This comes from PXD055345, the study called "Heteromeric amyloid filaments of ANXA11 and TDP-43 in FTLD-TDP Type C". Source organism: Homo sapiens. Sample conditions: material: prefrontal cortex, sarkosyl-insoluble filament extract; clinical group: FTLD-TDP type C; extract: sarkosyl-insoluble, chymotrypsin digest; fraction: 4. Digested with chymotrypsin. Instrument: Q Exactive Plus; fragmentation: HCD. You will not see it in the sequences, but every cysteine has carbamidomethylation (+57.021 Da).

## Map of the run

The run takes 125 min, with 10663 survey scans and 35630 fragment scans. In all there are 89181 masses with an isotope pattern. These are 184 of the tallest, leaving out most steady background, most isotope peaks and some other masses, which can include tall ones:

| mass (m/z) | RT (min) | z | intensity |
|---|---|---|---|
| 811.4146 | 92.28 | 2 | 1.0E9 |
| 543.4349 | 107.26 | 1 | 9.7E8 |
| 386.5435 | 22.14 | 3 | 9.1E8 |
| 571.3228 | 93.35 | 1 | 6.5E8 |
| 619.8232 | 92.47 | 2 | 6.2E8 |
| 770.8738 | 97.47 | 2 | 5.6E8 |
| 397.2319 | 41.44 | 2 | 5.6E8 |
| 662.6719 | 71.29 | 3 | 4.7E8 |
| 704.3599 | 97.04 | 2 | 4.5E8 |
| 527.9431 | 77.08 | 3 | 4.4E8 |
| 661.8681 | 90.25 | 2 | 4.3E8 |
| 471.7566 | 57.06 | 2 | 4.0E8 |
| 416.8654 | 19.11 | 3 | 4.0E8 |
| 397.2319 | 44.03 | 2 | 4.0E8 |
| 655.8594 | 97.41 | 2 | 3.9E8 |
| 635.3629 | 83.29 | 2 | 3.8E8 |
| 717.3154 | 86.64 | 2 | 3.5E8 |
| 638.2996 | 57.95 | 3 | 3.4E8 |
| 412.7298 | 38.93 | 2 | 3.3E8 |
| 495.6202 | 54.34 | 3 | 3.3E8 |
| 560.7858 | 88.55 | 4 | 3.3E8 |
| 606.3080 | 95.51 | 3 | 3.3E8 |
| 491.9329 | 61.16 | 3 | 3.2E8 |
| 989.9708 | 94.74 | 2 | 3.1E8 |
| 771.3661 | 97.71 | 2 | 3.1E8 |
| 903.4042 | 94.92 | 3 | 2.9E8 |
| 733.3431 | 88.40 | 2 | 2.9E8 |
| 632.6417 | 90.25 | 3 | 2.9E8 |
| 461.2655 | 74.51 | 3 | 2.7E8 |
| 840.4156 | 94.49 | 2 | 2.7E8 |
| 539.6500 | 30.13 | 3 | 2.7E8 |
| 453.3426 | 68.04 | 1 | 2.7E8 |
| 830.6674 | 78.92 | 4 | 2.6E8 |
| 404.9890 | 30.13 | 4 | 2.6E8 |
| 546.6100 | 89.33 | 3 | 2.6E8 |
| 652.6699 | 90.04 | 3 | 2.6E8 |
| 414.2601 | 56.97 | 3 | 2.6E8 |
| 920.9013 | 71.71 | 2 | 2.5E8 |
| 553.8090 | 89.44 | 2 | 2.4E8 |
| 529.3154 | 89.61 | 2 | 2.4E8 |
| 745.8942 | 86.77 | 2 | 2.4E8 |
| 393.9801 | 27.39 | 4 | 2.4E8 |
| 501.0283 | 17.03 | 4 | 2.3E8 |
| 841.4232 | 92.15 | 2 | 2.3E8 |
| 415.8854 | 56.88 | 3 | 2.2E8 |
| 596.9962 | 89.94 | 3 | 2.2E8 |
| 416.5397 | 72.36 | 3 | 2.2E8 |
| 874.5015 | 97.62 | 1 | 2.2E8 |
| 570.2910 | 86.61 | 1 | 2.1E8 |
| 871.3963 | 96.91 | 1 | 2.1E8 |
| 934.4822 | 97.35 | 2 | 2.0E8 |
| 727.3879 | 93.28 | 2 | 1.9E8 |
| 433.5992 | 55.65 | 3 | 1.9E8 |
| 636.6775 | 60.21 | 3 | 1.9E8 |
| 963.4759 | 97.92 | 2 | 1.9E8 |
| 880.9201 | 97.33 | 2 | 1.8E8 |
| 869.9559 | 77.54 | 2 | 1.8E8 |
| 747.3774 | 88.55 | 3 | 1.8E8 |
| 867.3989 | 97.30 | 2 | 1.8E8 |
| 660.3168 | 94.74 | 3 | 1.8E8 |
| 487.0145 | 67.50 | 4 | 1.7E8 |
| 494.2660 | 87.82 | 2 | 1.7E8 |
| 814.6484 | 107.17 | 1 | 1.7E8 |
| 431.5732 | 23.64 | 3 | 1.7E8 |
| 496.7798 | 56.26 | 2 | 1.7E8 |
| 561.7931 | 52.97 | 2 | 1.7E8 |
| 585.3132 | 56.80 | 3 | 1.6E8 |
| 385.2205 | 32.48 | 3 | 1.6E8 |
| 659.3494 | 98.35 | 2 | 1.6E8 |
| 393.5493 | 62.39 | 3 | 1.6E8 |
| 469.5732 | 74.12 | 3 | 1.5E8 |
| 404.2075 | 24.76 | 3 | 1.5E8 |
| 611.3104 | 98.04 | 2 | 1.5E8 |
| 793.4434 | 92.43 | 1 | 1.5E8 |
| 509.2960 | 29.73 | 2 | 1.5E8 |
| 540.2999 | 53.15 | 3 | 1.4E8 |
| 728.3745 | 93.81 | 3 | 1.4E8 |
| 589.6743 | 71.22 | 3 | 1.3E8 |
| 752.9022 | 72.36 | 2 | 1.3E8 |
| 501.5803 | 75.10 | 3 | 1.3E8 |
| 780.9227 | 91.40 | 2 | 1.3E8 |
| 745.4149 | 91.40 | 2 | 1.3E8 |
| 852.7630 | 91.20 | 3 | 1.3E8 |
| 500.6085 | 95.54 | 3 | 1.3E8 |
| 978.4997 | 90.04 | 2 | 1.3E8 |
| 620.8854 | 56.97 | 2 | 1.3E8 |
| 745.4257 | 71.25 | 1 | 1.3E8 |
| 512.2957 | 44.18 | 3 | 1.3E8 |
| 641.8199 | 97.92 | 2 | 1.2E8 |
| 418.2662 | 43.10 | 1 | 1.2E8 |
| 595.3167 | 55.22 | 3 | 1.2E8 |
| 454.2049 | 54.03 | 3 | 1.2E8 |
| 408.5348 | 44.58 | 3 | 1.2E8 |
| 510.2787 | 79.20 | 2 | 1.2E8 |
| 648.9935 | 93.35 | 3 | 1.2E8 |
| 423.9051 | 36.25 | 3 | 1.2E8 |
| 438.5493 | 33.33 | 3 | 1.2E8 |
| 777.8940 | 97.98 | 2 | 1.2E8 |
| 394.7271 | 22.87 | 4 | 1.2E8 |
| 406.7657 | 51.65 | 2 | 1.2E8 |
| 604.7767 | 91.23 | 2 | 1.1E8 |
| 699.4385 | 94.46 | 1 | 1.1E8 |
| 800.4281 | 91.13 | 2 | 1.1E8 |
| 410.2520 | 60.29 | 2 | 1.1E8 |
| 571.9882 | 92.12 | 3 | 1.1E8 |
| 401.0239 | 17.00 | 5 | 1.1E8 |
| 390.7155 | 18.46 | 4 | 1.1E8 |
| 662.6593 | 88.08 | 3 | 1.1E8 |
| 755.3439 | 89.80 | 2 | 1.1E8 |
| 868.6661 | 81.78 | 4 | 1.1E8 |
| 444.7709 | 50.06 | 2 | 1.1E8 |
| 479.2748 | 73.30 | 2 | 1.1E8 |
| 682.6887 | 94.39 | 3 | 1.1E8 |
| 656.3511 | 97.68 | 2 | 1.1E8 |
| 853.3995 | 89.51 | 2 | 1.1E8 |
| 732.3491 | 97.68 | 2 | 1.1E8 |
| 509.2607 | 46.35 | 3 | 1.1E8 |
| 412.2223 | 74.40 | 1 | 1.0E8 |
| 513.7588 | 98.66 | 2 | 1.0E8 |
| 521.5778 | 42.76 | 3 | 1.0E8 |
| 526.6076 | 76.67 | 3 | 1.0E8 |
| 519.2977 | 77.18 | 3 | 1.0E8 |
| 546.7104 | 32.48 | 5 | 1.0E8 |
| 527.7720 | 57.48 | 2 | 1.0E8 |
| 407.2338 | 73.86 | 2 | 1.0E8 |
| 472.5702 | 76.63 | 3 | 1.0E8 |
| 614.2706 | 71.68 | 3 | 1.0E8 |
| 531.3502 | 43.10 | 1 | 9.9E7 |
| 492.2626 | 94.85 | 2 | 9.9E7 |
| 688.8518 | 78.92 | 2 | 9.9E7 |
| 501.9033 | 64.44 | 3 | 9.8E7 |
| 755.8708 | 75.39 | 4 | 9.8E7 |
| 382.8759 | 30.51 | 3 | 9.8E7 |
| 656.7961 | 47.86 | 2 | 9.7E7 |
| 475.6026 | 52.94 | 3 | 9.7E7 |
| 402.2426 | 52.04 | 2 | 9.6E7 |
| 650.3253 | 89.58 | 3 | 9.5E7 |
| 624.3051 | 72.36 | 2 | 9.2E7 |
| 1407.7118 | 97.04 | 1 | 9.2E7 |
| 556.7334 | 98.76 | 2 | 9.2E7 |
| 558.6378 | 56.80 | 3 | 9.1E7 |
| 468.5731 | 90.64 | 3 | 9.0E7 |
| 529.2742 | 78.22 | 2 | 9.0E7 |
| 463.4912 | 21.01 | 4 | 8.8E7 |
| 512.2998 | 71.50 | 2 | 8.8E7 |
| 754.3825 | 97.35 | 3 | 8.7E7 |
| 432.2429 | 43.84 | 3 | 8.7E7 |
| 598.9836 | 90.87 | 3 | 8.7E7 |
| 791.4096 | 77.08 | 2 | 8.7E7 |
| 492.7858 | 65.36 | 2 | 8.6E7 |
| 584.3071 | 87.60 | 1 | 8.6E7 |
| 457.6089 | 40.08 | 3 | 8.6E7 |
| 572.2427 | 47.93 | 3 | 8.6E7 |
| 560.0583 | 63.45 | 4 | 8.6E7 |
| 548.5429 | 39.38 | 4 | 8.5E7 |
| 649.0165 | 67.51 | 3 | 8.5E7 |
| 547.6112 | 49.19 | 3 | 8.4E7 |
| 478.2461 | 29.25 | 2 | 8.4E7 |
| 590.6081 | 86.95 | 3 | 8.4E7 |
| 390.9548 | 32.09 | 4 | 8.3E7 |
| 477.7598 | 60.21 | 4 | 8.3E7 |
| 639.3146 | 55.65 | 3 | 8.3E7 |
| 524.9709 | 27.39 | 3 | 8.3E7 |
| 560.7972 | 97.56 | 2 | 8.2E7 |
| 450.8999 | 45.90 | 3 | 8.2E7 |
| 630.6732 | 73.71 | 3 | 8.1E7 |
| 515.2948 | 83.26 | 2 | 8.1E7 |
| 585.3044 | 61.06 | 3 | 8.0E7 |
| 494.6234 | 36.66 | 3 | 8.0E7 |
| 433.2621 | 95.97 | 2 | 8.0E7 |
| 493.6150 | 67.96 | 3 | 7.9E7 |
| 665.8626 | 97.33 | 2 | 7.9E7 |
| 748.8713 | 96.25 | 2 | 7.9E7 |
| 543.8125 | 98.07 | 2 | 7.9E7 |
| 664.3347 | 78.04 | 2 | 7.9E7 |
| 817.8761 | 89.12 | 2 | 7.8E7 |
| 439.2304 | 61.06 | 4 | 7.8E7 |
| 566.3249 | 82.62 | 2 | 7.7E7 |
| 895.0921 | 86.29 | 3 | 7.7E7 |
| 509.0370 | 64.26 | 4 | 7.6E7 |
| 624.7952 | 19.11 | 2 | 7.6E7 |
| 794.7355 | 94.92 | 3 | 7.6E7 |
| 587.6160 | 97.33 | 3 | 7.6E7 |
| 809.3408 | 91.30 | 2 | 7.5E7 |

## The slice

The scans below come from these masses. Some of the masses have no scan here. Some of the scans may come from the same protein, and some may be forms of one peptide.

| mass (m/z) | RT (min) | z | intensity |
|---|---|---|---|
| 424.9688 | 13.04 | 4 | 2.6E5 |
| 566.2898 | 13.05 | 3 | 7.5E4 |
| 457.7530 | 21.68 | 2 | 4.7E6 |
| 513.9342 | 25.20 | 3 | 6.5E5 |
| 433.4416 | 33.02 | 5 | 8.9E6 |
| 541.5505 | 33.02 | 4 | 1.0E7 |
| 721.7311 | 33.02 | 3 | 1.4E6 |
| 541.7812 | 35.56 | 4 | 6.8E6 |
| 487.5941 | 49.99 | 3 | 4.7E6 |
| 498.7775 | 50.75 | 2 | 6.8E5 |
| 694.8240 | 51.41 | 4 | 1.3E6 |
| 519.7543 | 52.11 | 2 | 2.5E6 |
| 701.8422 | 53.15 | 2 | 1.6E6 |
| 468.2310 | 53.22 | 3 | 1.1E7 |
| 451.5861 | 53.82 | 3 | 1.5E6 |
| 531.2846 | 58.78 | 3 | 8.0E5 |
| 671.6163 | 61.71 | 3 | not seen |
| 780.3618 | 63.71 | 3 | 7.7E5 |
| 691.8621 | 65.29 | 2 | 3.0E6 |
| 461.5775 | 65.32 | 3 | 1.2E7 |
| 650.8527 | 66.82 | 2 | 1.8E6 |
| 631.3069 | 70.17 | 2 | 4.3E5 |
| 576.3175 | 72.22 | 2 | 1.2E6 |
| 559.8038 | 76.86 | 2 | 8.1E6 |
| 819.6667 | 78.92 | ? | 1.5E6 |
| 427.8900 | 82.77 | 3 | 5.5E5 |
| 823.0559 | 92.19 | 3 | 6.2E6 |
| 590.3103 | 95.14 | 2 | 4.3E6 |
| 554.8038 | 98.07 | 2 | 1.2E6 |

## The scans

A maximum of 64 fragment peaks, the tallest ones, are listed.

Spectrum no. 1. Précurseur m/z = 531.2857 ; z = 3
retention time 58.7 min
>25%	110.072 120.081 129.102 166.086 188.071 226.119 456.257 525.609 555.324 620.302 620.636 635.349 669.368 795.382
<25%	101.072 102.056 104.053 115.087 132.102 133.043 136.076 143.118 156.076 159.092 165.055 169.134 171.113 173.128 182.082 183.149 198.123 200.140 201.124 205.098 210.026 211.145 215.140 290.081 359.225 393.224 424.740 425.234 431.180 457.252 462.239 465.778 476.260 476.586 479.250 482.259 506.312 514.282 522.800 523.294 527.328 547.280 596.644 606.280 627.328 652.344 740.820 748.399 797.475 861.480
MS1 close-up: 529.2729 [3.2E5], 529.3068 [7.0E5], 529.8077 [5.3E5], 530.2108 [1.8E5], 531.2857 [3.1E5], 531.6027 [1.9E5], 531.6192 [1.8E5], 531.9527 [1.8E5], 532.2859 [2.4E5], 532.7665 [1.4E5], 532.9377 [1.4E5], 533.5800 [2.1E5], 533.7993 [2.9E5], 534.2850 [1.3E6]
Match: RGLEVNKCEIARF [0.99]
Protein: Coronin-1A (CORO1A, P31146)
Interpreted peaks:
- 795.382: y(6)+
- 120.081: F immonium
- 635.349: y(5)+
- 456.257: b(4)+
- 555.324: b(5)+
- 669.368: b(6)+
- 525.609: prec-NH3+++
- 166.086: y(1)+
- 506.312: y(4)+
- 393.224: y(3)+
- 462.239: y(7)++
- 479.250: b(8)++
- 133.043: C(cam) immonium
- 102.056: E immonium
- 527.328: a(5)+
- 652.344: b(6)-NH3+

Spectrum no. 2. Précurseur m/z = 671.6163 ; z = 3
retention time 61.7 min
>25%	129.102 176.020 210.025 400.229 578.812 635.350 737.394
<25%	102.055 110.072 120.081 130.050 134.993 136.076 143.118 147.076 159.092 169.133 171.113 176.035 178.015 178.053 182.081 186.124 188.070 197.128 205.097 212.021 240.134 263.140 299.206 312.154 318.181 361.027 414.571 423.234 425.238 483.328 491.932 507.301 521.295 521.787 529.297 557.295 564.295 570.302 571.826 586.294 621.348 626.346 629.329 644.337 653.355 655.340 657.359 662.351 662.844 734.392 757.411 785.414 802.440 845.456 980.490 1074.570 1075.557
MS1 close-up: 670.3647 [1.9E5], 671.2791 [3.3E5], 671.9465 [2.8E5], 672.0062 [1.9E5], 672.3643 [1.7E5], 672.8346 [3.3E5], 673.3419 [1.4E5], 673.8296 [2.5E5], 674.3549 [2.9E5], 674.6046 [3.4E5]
Match: unidentified

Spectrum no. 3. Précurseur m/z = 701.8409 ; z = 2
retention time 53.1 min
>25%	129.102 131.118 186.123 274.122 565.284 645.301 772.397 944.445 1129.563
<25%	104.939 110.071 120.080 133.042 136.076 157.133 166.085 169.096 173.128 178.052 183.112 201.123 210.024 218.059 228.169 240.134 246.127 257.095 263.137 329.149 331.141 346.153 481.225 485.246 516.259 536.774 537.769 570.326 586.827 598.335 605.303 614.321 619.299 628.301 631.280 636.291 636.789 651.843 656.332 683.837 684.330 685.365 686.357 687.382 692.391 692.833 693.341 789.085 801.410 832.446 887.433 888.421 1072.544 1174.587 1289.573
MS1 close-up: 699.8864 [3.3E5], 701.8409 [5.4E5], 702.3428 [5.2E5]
Match: LCGKGDSSIRYF [0.99]
Protein: Coronin-1A (CORO1A, P31146) (or a close relative)
Interpreted peaks:
- 645.301: y(11)++
- 944.445: y(8)+
- 1129.563: y(10)+
- 772.397: y(6)+
- 274.122: b(2)+
- 565.284: y(10)++
- 186.123: internal-GK
- 536.774: y(9)++
- 693.341: prec-H2O++ isotope
- 346.153: internal-CGK
- 246.127: a(2)+
- 887.433: y(7)+
- 692.833: prec-H2O++
- 537.769: b(10)++
- 685.365: y(5)+
- 1072.544: y(9)+
- 136.076: Y immonium
- 636.789: y(11)-NH3++
- 485.246: y(3)+
- 636.291: y(11)-H2O++
- 331.141: b(3)+
- 218.059: internal-CG
- 619.299: b(11)++
- 631.280: b(6)+
- 120.080: F immonium
- 166.085: y(1)+
- 183.112: internal-SI-H2O
- 173.128: internal-SI-CO
- 516.259: b(5)+
- 133.042: C(cam) immonium
- 201.123: internal-SI
- 329.149: y(2)+
- 598.335: y(4)+

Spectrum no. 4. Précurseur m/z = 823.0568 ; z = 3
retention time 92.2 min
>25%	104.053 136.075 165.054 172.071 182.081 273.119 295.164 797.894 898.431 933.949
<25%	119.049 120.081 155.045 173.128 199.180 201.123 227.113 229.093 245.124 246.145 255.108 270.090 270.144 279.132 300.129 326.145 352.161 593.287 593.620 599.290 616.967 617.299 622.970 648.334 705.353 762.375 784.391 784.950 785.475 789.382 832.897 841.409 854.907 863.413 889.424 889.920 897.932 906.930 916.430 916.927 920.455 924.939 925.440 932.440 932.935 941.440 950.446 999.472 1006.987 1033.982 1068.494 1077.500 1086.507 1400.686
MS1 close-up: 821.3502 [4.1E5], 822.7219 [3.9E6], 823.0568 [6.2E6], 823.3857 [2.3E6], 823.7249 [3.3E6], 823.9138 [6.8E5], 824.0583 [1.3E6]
Match: GNTPPPQKKEDDFLNNAMSSLY with an M+1 precursor [0.90]
Protein: Isoform 2 of ADP-ribosylation factor GTPase-activating protein 1 (ARFGAP1, Q8N6T3-2) (or a close relative)
Interpreted peaks:
- 182.081: y(1)+
- 933.949: b(17)++
- 136.075: Y immonium
- 898.431: b(16)++
- 104.053: M immonium
- 295.164: y(2)+
- 273.119: b(3)+
- 172.071: b(2)+
- 841.409: b(15)++
- 173.128: internal-SL-CO
- 925.440: b(17)-NH3++
- 1077.500: b(20)-H2O++
- 201.123: internal-SL
- 889.920: b(16)-NH3++
- 999.472: b(18)++
- 255.108: b(3)-H2O+
- 300.129: internal-NNA
- 229.093: internal-NN
- 1033.982: b(19)-H2O++
- 924.939: b(17)-H2O++
- 784.391: b(14)++
- 889.424: b(16)-H2O++
- 120.081: F immonium
- 1086.507: b(20)++
- 352.161: b(4)-H2O+
- 155.045: b(2)-NH3+
- 832.897: b(15)-NH3++
- 245.124: a(3)+

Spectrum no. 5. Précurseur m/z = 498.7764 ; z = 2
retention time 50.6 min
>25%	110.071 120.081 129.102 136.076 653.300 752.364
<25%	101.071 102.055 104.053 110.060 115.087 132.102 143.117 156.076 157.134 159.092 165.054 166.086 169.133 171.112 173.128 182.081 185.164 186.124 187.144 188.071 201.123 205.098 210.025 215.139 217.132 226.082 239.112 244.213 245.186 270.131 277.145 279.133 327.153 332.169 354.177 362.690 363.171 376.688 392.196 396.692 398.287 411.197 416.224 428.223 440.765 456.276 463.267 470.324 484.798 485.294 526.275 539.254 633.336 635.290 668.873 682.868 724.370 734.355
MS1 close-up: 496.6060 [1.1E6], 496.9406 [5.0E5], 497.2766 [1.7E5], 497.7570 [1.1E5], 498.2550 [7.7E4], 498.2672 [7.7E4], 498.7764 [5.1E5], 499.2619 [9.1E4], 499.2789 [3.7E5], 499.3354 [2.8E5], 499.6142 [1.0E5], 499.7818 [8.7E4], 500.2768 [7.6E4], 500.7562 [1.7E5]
Match: HTTAQNVLL [0.99]
Protein: Coronin-1A (CORO1A, P31146)
Interpreted peaks:
- 653.300: b(6)+
- 110.071: H immonium
- 752.364: b(7)+
- 539.254: b(5)+
- 245.186: y(2)+
- 132.102: y(1)+
- 327.153: b(6)++
- 270.131: b(5)++
- 411.197: b(4)+
- 734.355: b(7)-H2O+
- 724.370: a(7)+
- 101.071: Q immonium
- 635.290: b(6)-H2O+
- 376.688: b(7)++
- 239.112: b(2)+

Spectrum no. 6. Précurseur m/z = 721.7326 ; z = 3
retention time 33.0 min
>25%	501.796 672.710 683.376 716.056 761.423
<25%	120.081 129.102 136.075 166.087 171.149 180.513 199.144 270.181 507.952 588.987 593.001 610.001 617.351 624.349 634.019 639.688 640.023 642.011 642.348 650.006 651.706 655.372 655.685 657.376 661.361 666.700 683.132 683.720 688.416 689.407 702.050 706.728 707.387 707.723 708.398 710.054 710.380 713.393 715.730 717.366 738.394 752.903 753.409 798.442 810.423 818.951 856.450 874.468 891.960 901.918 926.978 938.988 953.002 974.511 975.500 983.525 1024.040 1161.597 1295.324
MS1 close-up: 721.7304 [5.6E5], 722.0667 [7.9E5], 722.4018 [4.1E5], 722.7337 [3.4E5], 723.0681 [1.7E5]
Match: VVAEKDRPHEGTRPVRAVF [0.90]
Protein: Coronin-1A (CORO1A, P31146)
Interpreted peaks:
- 716.056: prec-NH3+++
- 501.796: y(9)++
- 761.423: y(13)++
- 683.376: y(12)++
- 974.511: y(17)-NH3++
- 171.149: a(2)+
- 715.730: prec-H2O+++
- 1161.597: b(10)+
- 642.348: b(6)+
- 199.144: b(2)+
- 738.394: b(13)++
- 688.416: y(6)+
- 938.988: y(16)-NH3++
- 810.423: y(14)-NH3++
- 874.468: y(15)-NH3++
- 655.685: y(17)+++
- 798.442: b(7)+
- 166.087: y(1)+
- 753.409: y(13)-NH3++ isotope
- 752.903: y(13)-NH3++
- 120.081: F immonium
- 818.951: y(14)++
- 1024.040: y(18)-NH3++
- 270.181: b(3)+

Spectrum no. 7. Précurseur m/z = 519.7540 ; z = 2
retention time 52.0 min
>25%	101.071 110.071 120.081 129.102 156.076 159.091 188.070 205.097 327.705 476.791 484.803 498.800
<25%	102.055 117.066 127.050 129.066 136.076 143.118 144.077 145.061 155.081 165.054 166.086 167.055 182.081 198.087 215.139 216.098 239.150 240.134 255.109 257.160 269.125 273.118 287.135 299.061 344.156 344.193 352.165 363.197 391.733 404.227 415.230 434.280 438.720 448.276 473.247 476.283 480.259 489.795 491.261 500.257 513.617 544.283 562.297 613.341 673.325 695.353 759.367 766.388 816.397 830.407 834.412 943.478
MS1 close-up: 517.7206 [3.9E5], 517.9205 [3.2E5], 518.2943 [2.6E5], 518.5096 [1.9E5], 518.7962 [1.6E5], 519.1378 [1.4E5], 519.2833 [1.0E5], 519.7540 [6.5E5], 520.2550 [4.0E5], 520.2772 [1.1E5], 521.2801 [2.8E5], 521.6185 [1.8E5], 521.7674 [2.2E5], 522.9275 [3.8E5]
Match: GSQASQKFW [0.99]
Protein: Isoform 2 of ADP-ribosylation factor GTPase-activating protein 1 (ARFGAP1, Q8N6T3-2)
Interpreted peaks:
- 101.071: Q immonium
- 120.081: F immonium
- 205.097: y(1)+
- 159.091: W immonium
- 491.261: internal-SQKF
- 480.259: y(3)+
- 438.720: y(7)-H2O++
- 352.165: y(2)+
- 766.388: y(6)+
- 255.109: b(3)-H2O+
- 695.353: y(5)+
- 834.412: b(8)+
- 273.118: b(3)+
- 145.061: b(2)+
- 127.050: b(2)-H2O+
- 117.066: a(2)+
- 344.193: internal-SQK
- 415.230: internal-ASQK
- 269.125: internal-SQA-H2O
- 344.156: b(4)+
- 287.135: internal-SQA
- 404.227: internal-QKF
- 816.397: b(8)-H2O+

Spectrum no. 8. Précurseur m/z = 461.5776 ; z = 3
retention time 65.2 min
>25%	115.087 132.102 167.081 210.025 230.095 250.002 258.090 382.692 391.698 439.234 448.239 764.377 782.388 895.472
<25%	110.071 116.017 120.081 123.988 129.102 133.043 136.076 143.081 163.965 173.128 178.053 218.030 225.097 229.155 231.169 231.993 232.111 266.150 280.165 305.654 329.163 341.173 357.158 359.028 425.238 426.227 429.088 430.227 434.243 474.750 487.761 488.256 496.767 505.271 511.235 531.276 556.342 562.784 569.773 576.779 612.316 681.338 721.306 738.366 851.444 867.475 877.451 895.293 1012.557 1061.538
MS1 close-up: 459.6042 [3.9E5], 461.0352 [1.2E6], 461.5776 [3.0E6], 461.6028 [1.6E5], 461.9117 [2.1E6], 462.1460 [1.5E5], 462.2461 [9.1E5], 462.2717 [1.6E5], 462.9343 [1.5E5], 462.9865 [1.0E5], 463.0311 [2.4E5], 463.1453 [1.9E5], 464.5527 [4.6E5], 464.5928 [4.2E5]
Match: SHRGATATLPCVL [0.99]
Protein: Hyaluronan and proteoglycan link protein 2 (HAPLN2, Q9GZV7)
Interpreted peaks:
- 895.472: b(9)+
- 448.239: b(9)++
- 439.234: b(9)-H2O++
- 391.698: b(8)++
- 382.692: b(8)-H2O++
- 132.102: y(1)+
- 230.095: internal-PC-CO
- 782.388: b(8)+
- 258.090: internal-PC
- 764.377: b(8)-H2O+
- 867.475: a(9)+
- 496.767: b(10)++
- 231.169: y(2)+
- 133.043: C(cam) immonium
- 576.779: b(11)++
- 681.338: b(7)+
- 357.158: internal-PCV
- 110.071: H immonium
- 341.173: b(7)++
- 487.761: b(10)-H2O++
- 488.256: y(4)+
- 305.654: b(6)++
- 225.097: b(2)+

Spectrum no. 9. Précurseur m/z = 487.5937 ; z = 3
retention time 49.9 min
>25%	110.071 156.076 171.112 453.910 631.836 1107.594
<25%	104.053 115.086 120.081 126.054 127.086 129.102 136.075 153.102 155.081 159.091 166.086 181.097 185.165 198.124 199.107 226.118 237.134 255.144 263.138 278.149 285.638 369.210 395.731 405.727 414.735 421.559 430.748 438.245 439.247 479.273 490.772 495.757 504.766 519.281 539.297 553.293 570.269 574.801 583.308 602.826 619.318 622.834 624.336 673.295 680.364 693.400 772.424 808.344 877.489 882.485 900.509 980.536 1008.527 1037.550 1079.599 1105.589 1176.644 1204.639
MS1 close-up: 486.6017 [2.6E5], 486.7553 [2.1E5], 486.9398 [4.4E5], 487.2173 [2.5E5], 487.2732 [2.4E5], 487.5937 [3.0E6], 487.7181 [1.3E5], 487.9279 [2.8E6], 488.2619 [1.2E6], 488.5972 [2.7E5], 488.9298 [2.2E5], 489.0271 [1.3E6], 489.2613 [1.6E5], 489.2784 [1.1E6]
Match: TPPQPRTLPSMVH [0.99]
Protein: Isoform 2 of ADP-ribosylation factor GTPase-activating protein 1 (ARFGAP1, Q8N6T3-2) (or a close relative)
Interpreted peaks:
- 156.076: y(1)+
- 631.836: y(11)++
- 171.112: a(2)+
- 110.071: H immonium
- 453.910: y(12)+++
- 199.107: b(2)+
- 519.281: y(9)++
- 255.144: y(2)+
- 226.118: internal-PQ
- 1037.550: y(9)+
- 680.364: y(12)++
- 421.559: y(11)+++
- 570.269: y(5)+
- 693.400: internal-PQPRTL
- 583.308: y(10)++
- 104.053: M immonium
- 622.834: y(11)-H2O++
- 237.134: y(2)-H2O+
- 198.124: internal-PQ-CO
- 285.638: y(5)++
- 181.097: b(2)-H2O+
- 278.149: b(3)-H2O+
- 574.801: y(10)-NH3++
- 479.273: internal-PQPR

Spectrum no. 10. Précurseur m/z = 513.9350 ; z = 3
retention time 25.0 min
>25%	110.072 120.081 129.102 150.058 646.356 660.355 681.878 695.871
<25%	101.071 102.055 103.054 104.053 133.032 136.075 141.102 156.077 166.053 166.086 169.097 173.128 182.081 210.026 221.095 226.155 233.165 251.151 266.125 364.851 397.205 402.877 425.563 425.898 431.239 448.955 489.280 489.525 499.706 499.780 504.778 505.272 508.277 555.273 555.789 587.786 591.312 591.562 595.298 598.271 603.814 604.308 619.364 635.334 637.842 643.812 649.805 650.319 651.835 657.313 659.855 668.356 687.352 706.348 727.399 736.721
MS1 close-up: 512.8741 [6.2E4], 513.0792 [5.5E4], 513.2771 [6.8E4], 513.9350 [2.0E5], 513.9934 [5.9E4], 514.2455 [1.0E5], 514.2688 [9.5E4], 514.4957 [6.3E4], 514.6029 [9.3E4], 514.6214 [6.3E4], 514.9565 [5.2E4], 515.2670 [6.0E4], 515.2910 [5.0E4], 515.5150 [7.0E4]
Match: KLHERRCEPIAM [0.99]
Protein: Coronin-1A (CORO1A, P31146)
Interpreted peaks:
- 150.058: y(1)+
- 695.871: b(11)++
- 110.072: H immonium
- 660.355: b(10)++
- 221.095: y(2)+
- 649.805: y(10)++
- 431.239: y(4)+
- 603.814: b(9)++
- 104.053: M immonium
- 706.348: y(11)++
- 651.835: b(10)-NH3++
- 102.055: E immonium
- 687.352: b(11)-NH3++
- 595.298: b(9)-NH3++

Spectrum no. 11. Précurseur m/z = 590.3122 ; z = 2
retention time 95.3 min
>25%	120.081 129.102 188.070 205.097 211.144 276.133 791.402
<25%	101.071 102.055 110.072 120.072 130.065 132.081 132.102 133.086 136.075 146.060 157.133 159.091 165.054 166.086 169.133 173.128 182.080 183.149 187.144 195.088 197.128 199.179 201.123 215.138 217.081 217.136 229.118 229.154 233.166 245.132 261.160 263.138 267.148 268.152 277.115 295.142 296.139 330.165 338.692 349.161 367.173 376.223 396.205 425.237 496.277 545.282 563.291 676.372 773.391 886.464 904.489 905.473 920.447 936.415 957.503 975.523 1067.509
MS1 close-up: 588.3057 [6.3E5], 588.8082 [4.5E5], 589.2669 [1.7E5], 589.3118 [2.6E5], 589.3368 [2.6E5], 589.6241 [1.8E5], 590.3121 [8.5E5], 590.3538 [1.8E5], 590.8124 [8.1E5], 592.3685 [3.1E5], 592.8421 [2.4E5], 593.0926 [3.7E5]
Match: GHTAPVLDIAW [0.99]
Protein: Coronin-1A (CORO1A, P31146)
Interpreted peaks:
- 791.402: b(8)+
- 205.097: y(1)+
- 276.133: y(2)+
- 159.091: W immonium
- 563.291: b(6)+
- 367.173: b(4)+
- 904.489: b(9)+
- 110.072: H immonium
- 296.139: b(3)+
- 773.391: b(8)-H2O+
- 425.237: internal-PVLD
- 975.523: b(10)+
- 349.161: b(4)-H2O+
- 396.205: b(8)++
- 676.372: b(7)+
- 195.088: b(2)+
- 338.692: b(7)++
- 957.503: b(10)-H2O+
- 545.282: b(6)-H2O+

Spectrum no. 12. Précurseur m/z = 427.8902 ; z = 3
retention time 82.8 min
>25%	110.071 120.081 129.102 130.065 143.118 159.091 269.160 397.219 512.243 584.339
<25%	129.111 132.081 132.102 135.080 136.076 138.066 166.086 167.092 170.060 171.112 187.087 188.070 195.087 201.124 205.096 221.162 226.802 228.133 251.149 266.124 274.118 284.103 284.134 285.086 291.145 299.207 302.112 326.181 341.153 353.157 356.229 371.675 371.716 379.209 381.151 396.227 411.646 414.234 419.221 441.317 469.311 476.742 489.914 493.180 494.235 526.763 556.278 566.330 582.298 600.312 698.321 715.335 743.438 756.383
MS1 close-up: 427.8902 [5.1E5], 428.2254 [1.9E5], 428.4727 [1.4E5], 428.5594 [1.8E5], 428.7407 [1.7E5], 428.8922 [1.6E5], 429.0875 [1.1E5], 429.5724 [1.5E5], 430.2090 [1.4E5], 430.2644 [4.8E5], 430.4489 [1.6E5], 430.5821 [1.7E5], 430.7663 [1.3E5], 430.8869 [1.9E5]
Match: GLKGLDWDAGHL [0.99]
Protein: PHD finger protein 1 (PHF1, O43189)
Interpreted peaks:
- 159.091: W immonium
- 110.071: H immonium
- 143.118: a(2)+
- 397.219: y(4)+
- 512.243: y(5)+
- 584.339: b(6)+
- 269.160: y(2)+
- 266.124: internal-AGH
- 414.234: internal-KGLD
- 326.181: y(3)+
- 381.151: internal-DAGH
- 195.087: internal-GH
- 469.311: b(5)+
- 251.149: y(2)-H2O+
- 171.112: b(2)+
- 167.092: internal-GH-CO
- 494.235: y(5)-H2O+
- 132.102: y(1)+
- 274.118: internal-DW-CO
- 379.209: y(4)-H2O+
- 556.278: y(10)++
- 441.317: a(5)+
- 299.207: b(3)+
- 698.321: y(6)+
- 566.330: b(6)-H2O+
- 356.229: b(4)+
- 302.112: internal-DW

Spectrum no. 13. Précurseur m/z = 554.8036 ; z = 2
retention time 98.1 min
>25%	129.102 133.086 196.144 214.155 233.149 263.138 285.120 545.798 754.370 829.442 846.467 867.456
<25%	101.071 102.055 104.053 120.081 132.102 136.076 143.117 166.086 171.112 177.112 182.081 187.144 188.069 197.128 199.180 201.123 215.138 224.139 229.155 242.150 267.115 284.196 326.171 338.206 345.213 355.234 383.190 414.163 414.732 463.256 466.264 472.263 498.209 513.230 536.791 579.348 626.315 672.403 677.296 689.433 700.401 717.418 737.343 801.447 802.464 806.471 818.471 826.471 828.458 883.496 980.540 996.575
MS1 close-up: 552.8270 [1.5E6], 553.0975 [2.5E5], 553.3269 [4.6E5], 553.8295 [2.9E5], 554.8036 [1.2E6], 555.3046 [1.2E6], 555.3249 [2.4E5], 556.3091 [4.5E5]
Match: none found

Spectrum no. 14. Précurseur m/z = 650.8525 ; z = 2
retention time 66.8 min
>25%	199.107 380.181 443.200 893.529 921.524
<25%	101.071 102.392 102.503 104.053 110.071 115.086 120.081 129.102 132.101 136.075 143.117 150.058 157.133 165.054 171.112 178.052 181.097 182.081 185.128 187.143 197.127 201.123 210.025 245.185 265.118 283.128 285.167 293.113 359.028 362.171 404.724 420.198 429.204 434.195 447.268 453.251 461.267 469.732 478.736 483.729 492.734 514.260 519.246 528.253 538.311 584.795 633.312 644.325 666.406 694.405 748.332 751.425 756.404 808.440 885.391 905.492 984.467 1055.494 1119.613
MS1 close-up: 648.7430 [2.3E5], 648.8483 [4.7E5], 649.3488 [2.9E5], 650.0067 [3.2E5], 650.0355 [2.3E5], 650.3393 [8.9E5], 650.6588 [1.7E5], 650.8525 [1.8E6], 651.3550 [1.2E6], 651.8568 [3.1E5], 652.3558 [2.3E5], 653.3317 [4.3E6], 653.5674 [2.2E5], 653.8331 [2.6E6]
Match: GARPGVGVGGIPTY [0.99]
Protein: Elastin (ELN, P15502)
Interpreted peaks:
- 893.529: a(11)+
- 921.524: b(11)+
- 380.181: y(3)+
- 199.107: internal-PT
- 171.112: internal-GI
- 283.128: y(2)+
- 808.440: b(10)+
- 362.171: y(3)-H2O+
- 182.081: y(1)+
- 285.167: b(3)+
- 136.075: Y immonium
- 404.724: b(10)++
- 181.097: internal-PT-H2O
- 694.405: b(8)+
- 461.267: b(11)++
- 538.311: b(6)+
- 666.406: a(8)+
- 751.425: b(9)+
- 1119.613: b(13)+
- 265.118: y(2)-H2O+
- 101.071: a(2)+
- 143.117: internal-GI-CO

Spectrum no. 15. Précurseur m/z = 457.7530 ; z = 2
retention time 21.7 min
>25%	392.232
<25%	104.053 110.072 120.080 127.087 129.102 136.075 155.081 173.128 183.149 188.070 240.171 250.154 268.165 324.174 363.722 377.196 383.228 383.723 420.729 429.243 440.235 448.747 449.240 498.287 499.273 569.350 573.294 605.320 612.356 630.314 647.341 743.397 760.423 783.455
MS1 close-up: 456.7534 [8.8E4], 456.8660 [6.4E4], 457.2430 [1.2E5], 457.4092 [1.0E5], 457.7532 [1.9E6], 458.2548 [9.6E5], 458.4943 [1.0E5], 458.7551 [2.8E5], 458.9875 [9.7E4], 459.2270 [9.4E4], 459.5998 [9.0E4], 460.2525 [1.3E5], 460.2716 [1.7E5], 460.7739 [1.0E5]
Match: GPLGGRARM [0.99]
Protein: Hyaluronan and proteoglycan link protein 2 (HAPLN2, Q9GZV7)
Interpreted peaks:
- 155.081: b(2)+
- 630.314: y(6)-NH3+
- 127.087: a(2)+
- 743.397: y(7)-NH3+
- 449.240: prec-NH3++
- 383.228: b(8)++
- 448.747: prec-H2O++
- 420.729: y(8)-NH3++
- 573.294: y(5)-NH3+
- 268.165: b(3)+
- 240.171: a(3)+
- 104.053: M immonium
- 429.243: y(8)++
- 647.341: y(6)+
- 377.196: y(3)+
- 760.423: y(7)+
- 324.174: y(6)++
- 250.154: b(3)-H2O+

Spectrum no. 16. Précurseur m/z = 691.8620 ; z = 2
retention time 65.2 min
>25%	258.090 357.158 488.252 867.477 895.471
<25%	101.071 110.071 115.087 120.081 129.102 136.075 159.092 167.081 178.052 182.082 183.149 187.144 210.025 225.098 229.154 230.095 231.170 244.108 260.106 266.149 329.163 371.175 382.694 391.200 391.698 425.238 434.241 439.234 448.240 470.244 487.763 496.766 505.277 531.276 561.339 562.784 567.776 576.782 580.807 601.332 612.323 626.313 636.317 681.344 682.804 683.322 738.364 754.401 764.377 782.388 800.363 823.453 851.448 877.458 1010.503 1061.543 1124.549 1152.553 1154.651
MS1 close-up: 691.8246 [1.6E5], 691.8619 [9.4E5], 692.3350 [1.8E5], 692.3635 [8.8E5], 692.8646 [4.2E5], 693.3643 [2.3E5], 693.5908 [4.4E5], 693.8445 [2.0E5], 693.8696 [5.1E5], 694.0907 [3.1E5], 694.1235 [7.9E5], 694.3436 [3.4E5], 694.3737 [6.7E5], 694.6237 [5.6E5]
Same neutral mass as scan 8, at another charge and at about the same time. Shared peaks include that scan's b(8)+, b(8)++, b(9)+, b(9)++, b(10)++, b(11)++, y(2)+ and y(4)+.
Match: SHRGATATLPCVL [0.99]
Protein: Hyaluronan and proteoglycan link protein 2 (HAPLN2, Q9GZV7)
Interpreted peaks:
- 895.471: b(9)+
- 258.090: internal-PC
- 488.252: y(4)+
- 867.477: a(9)+
- 357.158: internal-PCV
- 448.240: b(9)++
- 230.095: internal-PC-CO
- 439.234: b(9)-H2O++
- 782.388: b(8)+
- 576.782: b(11)++
- 391.698: b(8)++
- 764.377: b(8)-H2O+
- 496.766: b(10)++
- 382.694: b(8)-H2O++
- 1152.553: b(11)+
- 231.170: y(2)+
- 391.200: y(3)+
- 681.344: b(7)+
- 877.458: b(9)-H2O+
- 626.313: b(12)++
- 110.071: H immonium
- 260.106: internal-CV
- 601.332: y(5)+
- 470.244: y(4)-H2O+
- 371.175: internal-LPC
- 567.776: b(11)-H2O++
- 487.763: b(10)-H2O++
- 225.098: b(2)+

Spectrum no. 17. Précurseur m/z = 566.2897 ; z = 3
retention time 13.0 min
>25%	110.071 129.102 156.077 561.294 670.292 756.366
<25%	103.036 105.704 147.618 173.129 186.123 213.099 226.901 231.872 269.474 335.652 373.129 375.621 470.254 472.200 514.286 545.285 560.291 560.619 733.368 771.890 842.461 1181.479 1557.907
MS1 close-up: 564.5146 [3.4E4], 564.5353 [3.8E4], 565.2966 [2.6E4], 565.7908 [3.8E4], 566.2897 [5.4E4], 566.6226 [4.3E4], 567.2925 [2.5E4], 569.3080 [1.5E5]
Match: GKTGRVDKNAPTVCGH [0.90]
Protein: Coronin-1A (CORO1A, P31146)
Interpreted peaks:
- 670.292: y(6)+
- 156.077: y(1)+
- 756.366: y(14)++
- 110.071: H immonium
- 335.652: y(6)++
- 470.254: b(9)-NH3++
- 560.619: prec-NH3+++
- 514.286: b(10)++
- 186.123: b(2)+
- 373.129: y(3)+
- 560.291: prec-H2O+++
- 213.099: y(2)+
- 472.200: y(4)+

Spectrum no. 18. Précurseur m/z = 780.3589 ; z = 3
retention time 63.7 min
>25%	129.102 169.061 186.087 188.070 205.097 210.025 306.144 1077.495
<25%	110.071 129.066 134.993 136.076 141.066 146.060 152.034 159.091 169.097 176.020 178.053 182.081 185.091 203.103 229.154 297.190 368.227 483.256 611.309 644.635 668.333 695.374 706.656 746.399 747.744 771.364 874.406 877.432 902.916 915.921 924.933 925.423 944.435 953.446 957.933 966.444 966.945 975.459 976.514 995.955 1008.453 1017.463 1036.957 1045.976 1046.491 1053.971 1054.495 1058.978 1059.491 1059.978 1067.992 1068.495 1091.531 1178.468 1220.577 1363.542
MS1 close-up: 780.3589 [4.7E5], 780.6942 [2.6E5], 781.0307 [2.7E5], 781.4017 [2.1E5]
Match: GQPAKADQCYEDVRVSQTTW [0.90]
Protein: Coronin-1A (CORO1A, P31146)
Interpreted peaks:
- 205.097: y(1)+
- 186.087: b(2)+
- 169.061: b(2)-NH3+
- 306.144: y(2)+
- 1077.495: y(18)++
- 966.945: b(17)++
- 1068.495: y(18)-H2O++
- 159.091: W immonium
- 297.190: internal-PAK
- 1059.491: b(19)-NH3++
- 1067.992: b(19)++
- 902.916: b(16)++
- 976.514: y(8)+
- 483.256: internal-PAKAD
- 136.076: Y immonium
- 1017.463: b(18)++
- 1008.453: b(18)-H2O++
- 169.097: internal-PA
- 203.103: internal-TT
- 957.933: b(17)-H2O++
- 1091.531: y(9)+
- 668.333: b(7)+
- 1220.577: y(10)+
- 1363.542: b(12)+
- 1058.978: b(19)-H2O++
- 185.091: internal-TT-H2O
- 368.227: internal-PAKA
- 611.309: internal-PAKADQ

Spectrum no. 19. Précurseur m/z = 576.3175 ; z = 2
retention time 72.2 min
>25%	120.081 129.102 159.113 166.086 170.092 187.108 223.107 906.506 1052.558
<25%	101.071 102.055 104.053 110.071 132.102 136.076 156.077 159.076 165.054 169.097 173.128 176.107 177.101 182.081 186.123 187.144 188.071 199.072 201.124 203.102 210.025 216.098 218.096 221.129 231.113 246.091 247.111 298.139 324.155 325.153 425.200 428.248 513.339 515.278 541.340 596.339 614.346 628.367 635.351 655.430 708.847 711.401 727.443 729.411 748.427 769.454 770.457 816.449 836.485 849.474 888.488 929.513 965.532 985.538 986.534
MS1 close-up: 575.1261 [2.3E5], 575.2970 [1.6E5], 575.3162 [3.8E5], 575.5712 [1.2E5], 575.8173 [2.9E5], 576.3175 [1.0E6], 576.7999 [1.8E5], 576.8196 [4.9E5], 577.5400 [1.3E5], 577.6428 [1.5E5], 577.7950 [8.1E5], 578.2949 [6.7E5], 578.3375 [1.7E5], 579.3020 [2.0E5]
Match: VSEGKILTTGF [0.99]
Protein: Coronin-1A (CORO1A, P31146)
Interpreted peaks:
- 120.081: F immonium
- 166.086: y(1)+
- 223.107: y(2)+
- 159.113: a(2)+
- 187.108: b(2)+
- 1052.558: y(10)+
- 965.532: y(9)+
- 836.485: y(8)+
- 102.055: E immonium
- 159.076: internal-TG
- 324.155: y(3)+
- 203.102: internal-TT
- 727.443: b(7)+
- 169.097: b(2)-H2O+
- 614.346: b(6)+
- 298.139: b(3)-H2O+
- 986.534: b(10)+
- 186.123: internal-GK
- 428.248: internal-EGKI
- 929.513: b(9)+
- 425.200: y(4)+
- 596.339: b(6)-H2O+

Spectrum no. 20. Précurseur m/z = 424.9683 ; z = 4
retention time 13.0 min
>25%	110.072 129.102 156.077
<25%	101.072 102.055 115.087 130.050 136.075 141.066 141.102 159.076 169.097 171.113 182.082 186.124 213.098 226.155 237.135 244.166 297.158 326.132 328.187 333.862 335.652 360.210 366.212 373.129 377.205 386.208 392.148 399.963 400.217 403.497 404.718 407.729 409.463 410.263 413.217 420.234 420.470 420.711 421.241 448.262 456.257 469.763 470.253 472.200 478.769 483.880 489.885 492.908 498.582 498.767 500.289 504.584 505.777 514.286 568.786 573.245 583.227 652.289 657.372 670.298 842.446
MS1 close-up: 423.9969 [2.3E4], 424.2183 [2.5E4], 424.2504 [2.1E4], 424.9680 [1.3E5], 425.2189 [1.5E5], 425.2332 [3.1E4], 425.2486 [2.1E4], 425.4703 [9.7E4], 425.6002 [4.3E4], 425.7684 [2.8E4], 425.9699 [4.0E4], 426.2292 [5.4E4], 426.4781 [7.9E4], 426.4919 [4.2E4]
The same neutral mass as scan 17, at another charge and at about the same time. Shared peaks include scan 17's b(2)+, b(10)++, y(1)+, y(2)+, y(3)+, y(4)+, y(6)+ and y(6)++.
Match: GKTGRVDKNAPTVCGH [0.99]
Protein: Coronin-1A (CORO1A, P31146)
Interpreted peaks:
- 156.077: y(1)+
- 110.072: H immonium
- 373.129: y(3)+
- 573.245: y(5)+
- 335.652: y(6)++
- 186.124: b(2)+
- 472.200: y(4)+
- 670.298: y(6)+
- 213.098: y(2)+
- 420.470: prec-H2O++++
- 469.763: b(9)-H2O++
- 514.286: b(10)++
- 500.289: b(5)+
- 169.097: b(2)-NH3+
- 504.584: y(14)+++
- 652.289: y(6)-H2O+
- 505.777: b(10)-NH3++
- 420.711: prec-NH3++++
- 470.253: b(9)-NH3++
- 141.066: internal-TG-H2O
- 478.769: b(9)++
- 159.076: internal-TG

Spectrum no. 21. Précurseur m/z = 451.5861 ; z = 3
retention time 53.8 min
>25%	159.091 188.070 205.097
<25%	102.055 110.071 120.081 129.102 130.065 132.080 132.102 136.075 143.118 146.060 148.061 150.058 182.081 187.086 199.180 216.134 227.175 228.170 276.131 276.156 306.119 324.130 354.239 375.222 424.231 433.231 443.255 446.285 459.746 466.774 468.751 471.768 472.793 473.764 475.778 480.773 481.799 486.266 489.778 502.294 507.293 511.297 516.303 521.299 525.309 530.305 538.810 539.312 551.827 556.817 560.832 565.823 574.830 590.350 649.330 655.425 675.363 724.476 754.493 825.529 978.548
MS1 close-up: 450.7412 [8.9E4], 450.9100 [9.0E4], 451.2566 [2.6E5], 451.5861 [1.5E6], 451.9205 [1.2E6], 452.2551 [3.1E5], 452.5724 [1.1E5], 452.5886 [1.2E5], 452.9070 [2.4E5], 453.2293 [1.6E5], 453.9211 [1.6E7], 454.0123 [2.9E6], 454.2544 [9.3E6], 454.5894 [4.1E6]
Match: EGHTKRVGIVAW [0.90]
Protein: Coronin-1A (CORO1A, P31146)
Interpreted peaks:
- 205.097: y(1)+
- 159.091: W immonium
- 110.071: H immonium
- 574.830: b(11)++
- 530.305: b(10)-H2O++
- 539.312: b(10)++
- 565.823: b(11)-H2O++
- 480.773: b(9)-H2O++
- 489.778: b(9)++
- 276.131: y(2)+
- 324.130: b(3)+
- 187.086: y(1)-H2O+
- 306.119: b(3)-H2O+
- 102.055: a(1)+
- 978.548: b(9)+
- 424.231: b(8)-H2O++
- 433.231: b(8)++

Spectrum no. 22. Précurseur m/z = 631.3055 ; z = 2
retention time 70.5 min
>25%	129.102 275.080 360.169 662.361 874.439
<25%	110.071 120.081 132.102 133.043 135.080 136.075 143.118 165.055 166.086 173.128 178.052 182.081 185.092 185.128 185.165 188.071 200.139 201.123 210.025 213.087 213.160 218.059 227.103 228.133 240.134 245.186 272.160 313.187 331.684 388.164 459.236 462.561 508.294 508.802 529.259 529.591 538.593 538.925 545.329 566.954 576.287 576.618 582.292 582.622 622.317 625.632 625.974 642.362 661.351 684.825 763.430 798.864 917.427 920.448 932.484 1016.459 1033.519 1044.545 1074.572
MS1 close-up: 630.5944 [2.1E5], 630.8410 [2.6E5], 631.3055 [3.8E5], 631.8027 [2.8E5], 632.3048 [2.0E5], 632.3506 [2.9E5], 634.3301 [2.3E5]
Match: CGGLPDPGVRSF [0.99]
Protein: Hyaluronan and proteoglycan link protein 2 (HAPLN2, Q9GZV7)
Interpreted peaks:
- 662.361: y(6)+
- 275.080: b(3)+
- 874.439: y(8)+
- 360.169: a(4)+
- 120.081: F immonium
- 218.059: b(2)+
- 388.164: b(4)+
- 166.086: y(1)+
- 228.133: internal-GGL
- 133.043: a(1)+
- 213.087: internal-PD
- 1044.545: y(10)+
- 185.092: internal-PD-CO
- 331.684: y(6)++

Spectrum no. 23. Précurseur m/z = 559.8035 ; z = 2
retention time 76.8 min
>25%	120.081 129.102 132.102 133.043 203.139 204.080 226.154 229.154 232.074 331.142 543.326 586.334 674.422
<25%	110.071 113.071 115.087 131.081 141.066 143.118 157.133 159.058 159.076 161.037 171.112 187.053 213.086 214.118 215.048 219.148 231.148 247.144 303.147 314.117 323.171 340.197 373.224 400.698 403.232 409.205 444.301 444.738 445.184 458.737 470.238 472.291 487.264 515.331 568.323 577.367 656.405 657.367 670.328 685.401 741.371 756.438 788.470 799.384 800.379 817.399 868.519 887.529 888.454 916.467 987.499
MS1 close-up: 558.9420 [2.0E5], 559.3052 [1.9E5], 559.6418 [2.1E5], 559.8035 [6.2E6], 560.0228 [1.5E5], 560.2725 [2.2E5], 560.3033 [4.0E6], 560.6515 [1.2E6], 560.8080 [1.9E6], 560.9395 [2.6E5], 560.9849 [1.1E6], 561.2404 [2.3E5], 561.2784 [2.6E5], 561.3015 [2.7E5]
Match: CAVNPKFVAL [0.99]
Protein: Coronin-1A (CORO1A, P31146)
Interpreted peaks:
- 204.080: a(2)+
- 232.074: b(2)+
- 331.142: b(3)+
- 132.102: y(1)+
- 203.139: y(2)+
- 226.154: internal-PK
- 120.081: F immonium
- 674.422: y(6)+
- 543.326: internal-PKFVA
- 133.043: a(1)+
- 445.184: b(4)+
- 472.291: internal-PKFV
- 916.467: b(8)+
- 817.399: b(7)+
- 219.148: internal-FV-CO
- 487.264: internal-NPKF
- 373.224: internal-PKF
- 800.379: b(7)-NH3+
- 171.112: internal-AV
- 887.529: y(8)+
- 303.147: a(3)+
- 340.197: internal-NPK
- 247.144: internal-FV
- 788.470: y(7)+
- 987.499: b(9)+
- 143.118: internal-AV-CO
- 409.205: b(7)++
- 214.118: internal-VN
- 577.367: y(5)+
- 670.328: b(6)+
- 799.384: b(7)-H2O+
- 458.737: b(8)++

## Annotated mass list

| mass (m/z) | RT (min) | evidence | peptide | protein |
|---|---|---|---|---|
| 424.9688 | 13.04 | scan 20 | GKTGRVDKNAPTVCGH | CORO1A |
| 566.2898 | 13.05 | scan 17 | GKTGRVDKNAPTVCGH | CORO1A |
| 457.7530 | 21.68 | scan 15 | GPLGGRARM | HAPLN2 |
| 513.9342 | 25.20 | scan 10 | KLHERRCEPIAM | CORO1A |
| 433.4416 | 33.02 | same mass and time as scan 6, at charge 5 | VVAEKDRPHEGTRPVRAVF | CORO1A |
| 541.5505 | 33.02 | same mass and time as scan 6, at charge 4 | VVAEKDRPHEGTRPVRAVF | CORO1A |
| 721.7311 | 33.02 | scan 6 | VVAEKDRPHEGTRPVRAVF | CORO1A |
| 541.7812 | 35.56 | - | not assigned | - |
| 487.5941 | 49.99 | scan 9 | TPPQPRTLPSMVH | ARFGAP1 (or a close relative) |
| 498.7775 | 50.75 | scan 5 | HTTAQNVLL | CORO1A |
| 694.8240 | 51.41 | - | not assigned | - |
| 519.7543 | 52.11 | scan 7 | GSQASQKFW | ARFGAP1 |
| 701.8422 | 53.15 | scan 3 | LCGKGDSSIRYF | CORO1A (or a close relative) |
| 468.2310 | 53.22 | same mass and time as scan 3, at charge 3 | LCGKGDSSIRYF | CORO1A (or a close relative) |
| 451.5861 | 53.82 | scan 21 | EGHTKRVGIVAW | CORO1A |
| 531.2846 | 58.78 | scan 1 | RGLEVNKCEIARF | CORO1A |
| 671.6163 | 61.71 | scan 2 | not assigned | - |
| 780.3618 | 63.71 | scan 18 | GQPAKADQCYEDVRVSQTTW | CORO1A |
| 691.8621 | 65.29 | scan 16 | SHRGATATLPCVL | HAPLN2 |
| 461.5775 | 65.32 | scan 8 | SHRGATATLPCVL | HAPLN2 |
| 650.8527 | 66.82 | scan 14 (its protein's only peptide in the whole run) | GARPGVGVGGIPTY | ELN (rests on one peptide) |
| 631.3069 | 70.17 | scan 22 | CGGLPDPGVRSF | HAPLN2 |
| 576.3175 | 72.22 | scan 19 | VSEGKILTTGF | CORO1A |
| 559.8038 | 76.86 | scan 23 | CAVNPKFVAL | CORO1A |
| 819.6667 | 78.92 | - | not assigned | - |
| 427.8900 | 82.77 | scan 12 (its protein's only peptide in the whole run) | GLKGLDWDAGHL | PHF1 (rests on one peptide) |
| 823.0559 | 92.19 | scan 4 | GNTPPPQKKEDDFLNNAMSSLY with an M+1 precursor | ARFGAP1 (or a close relative) |
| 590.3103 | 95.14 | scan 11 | GHTAPVLDIAW | CORO1A |
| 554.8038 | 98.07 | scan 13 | not assigned | - |

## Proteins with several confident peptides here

- Scans 1, 3, 5, 6, 10, 11, 17, 18, 19, 20, 21 and 23: 11 peptides of Coronin-1A (CORO1A, P31146). These scans cover residues 16-35, 40-49, 65-89, 128-148, 210-239, 284-295, 325-337 and 339-350 of its 461 residues. 1 of the peptides could also come from a close relative.
- Scans 4, 7 and 9: 3 peptides of Isoform 2 of ADP-ribosylation factor GTPase-activating protein 1 (ARFGAP1, Q8N6T3-2). These scans cover residues 135-147, 187-208 and 233-241 of its 414 residues. 2 of the peptides could also come from a close relative.
- Scans 8, 15, 16 and 22: 3 peptides of Hyaluronan and proteoglycan link protein 2 (HAPLN2, Q9GZV7). These scans cover residues 47-59, 95-103 and 311-322 of its 340 residues.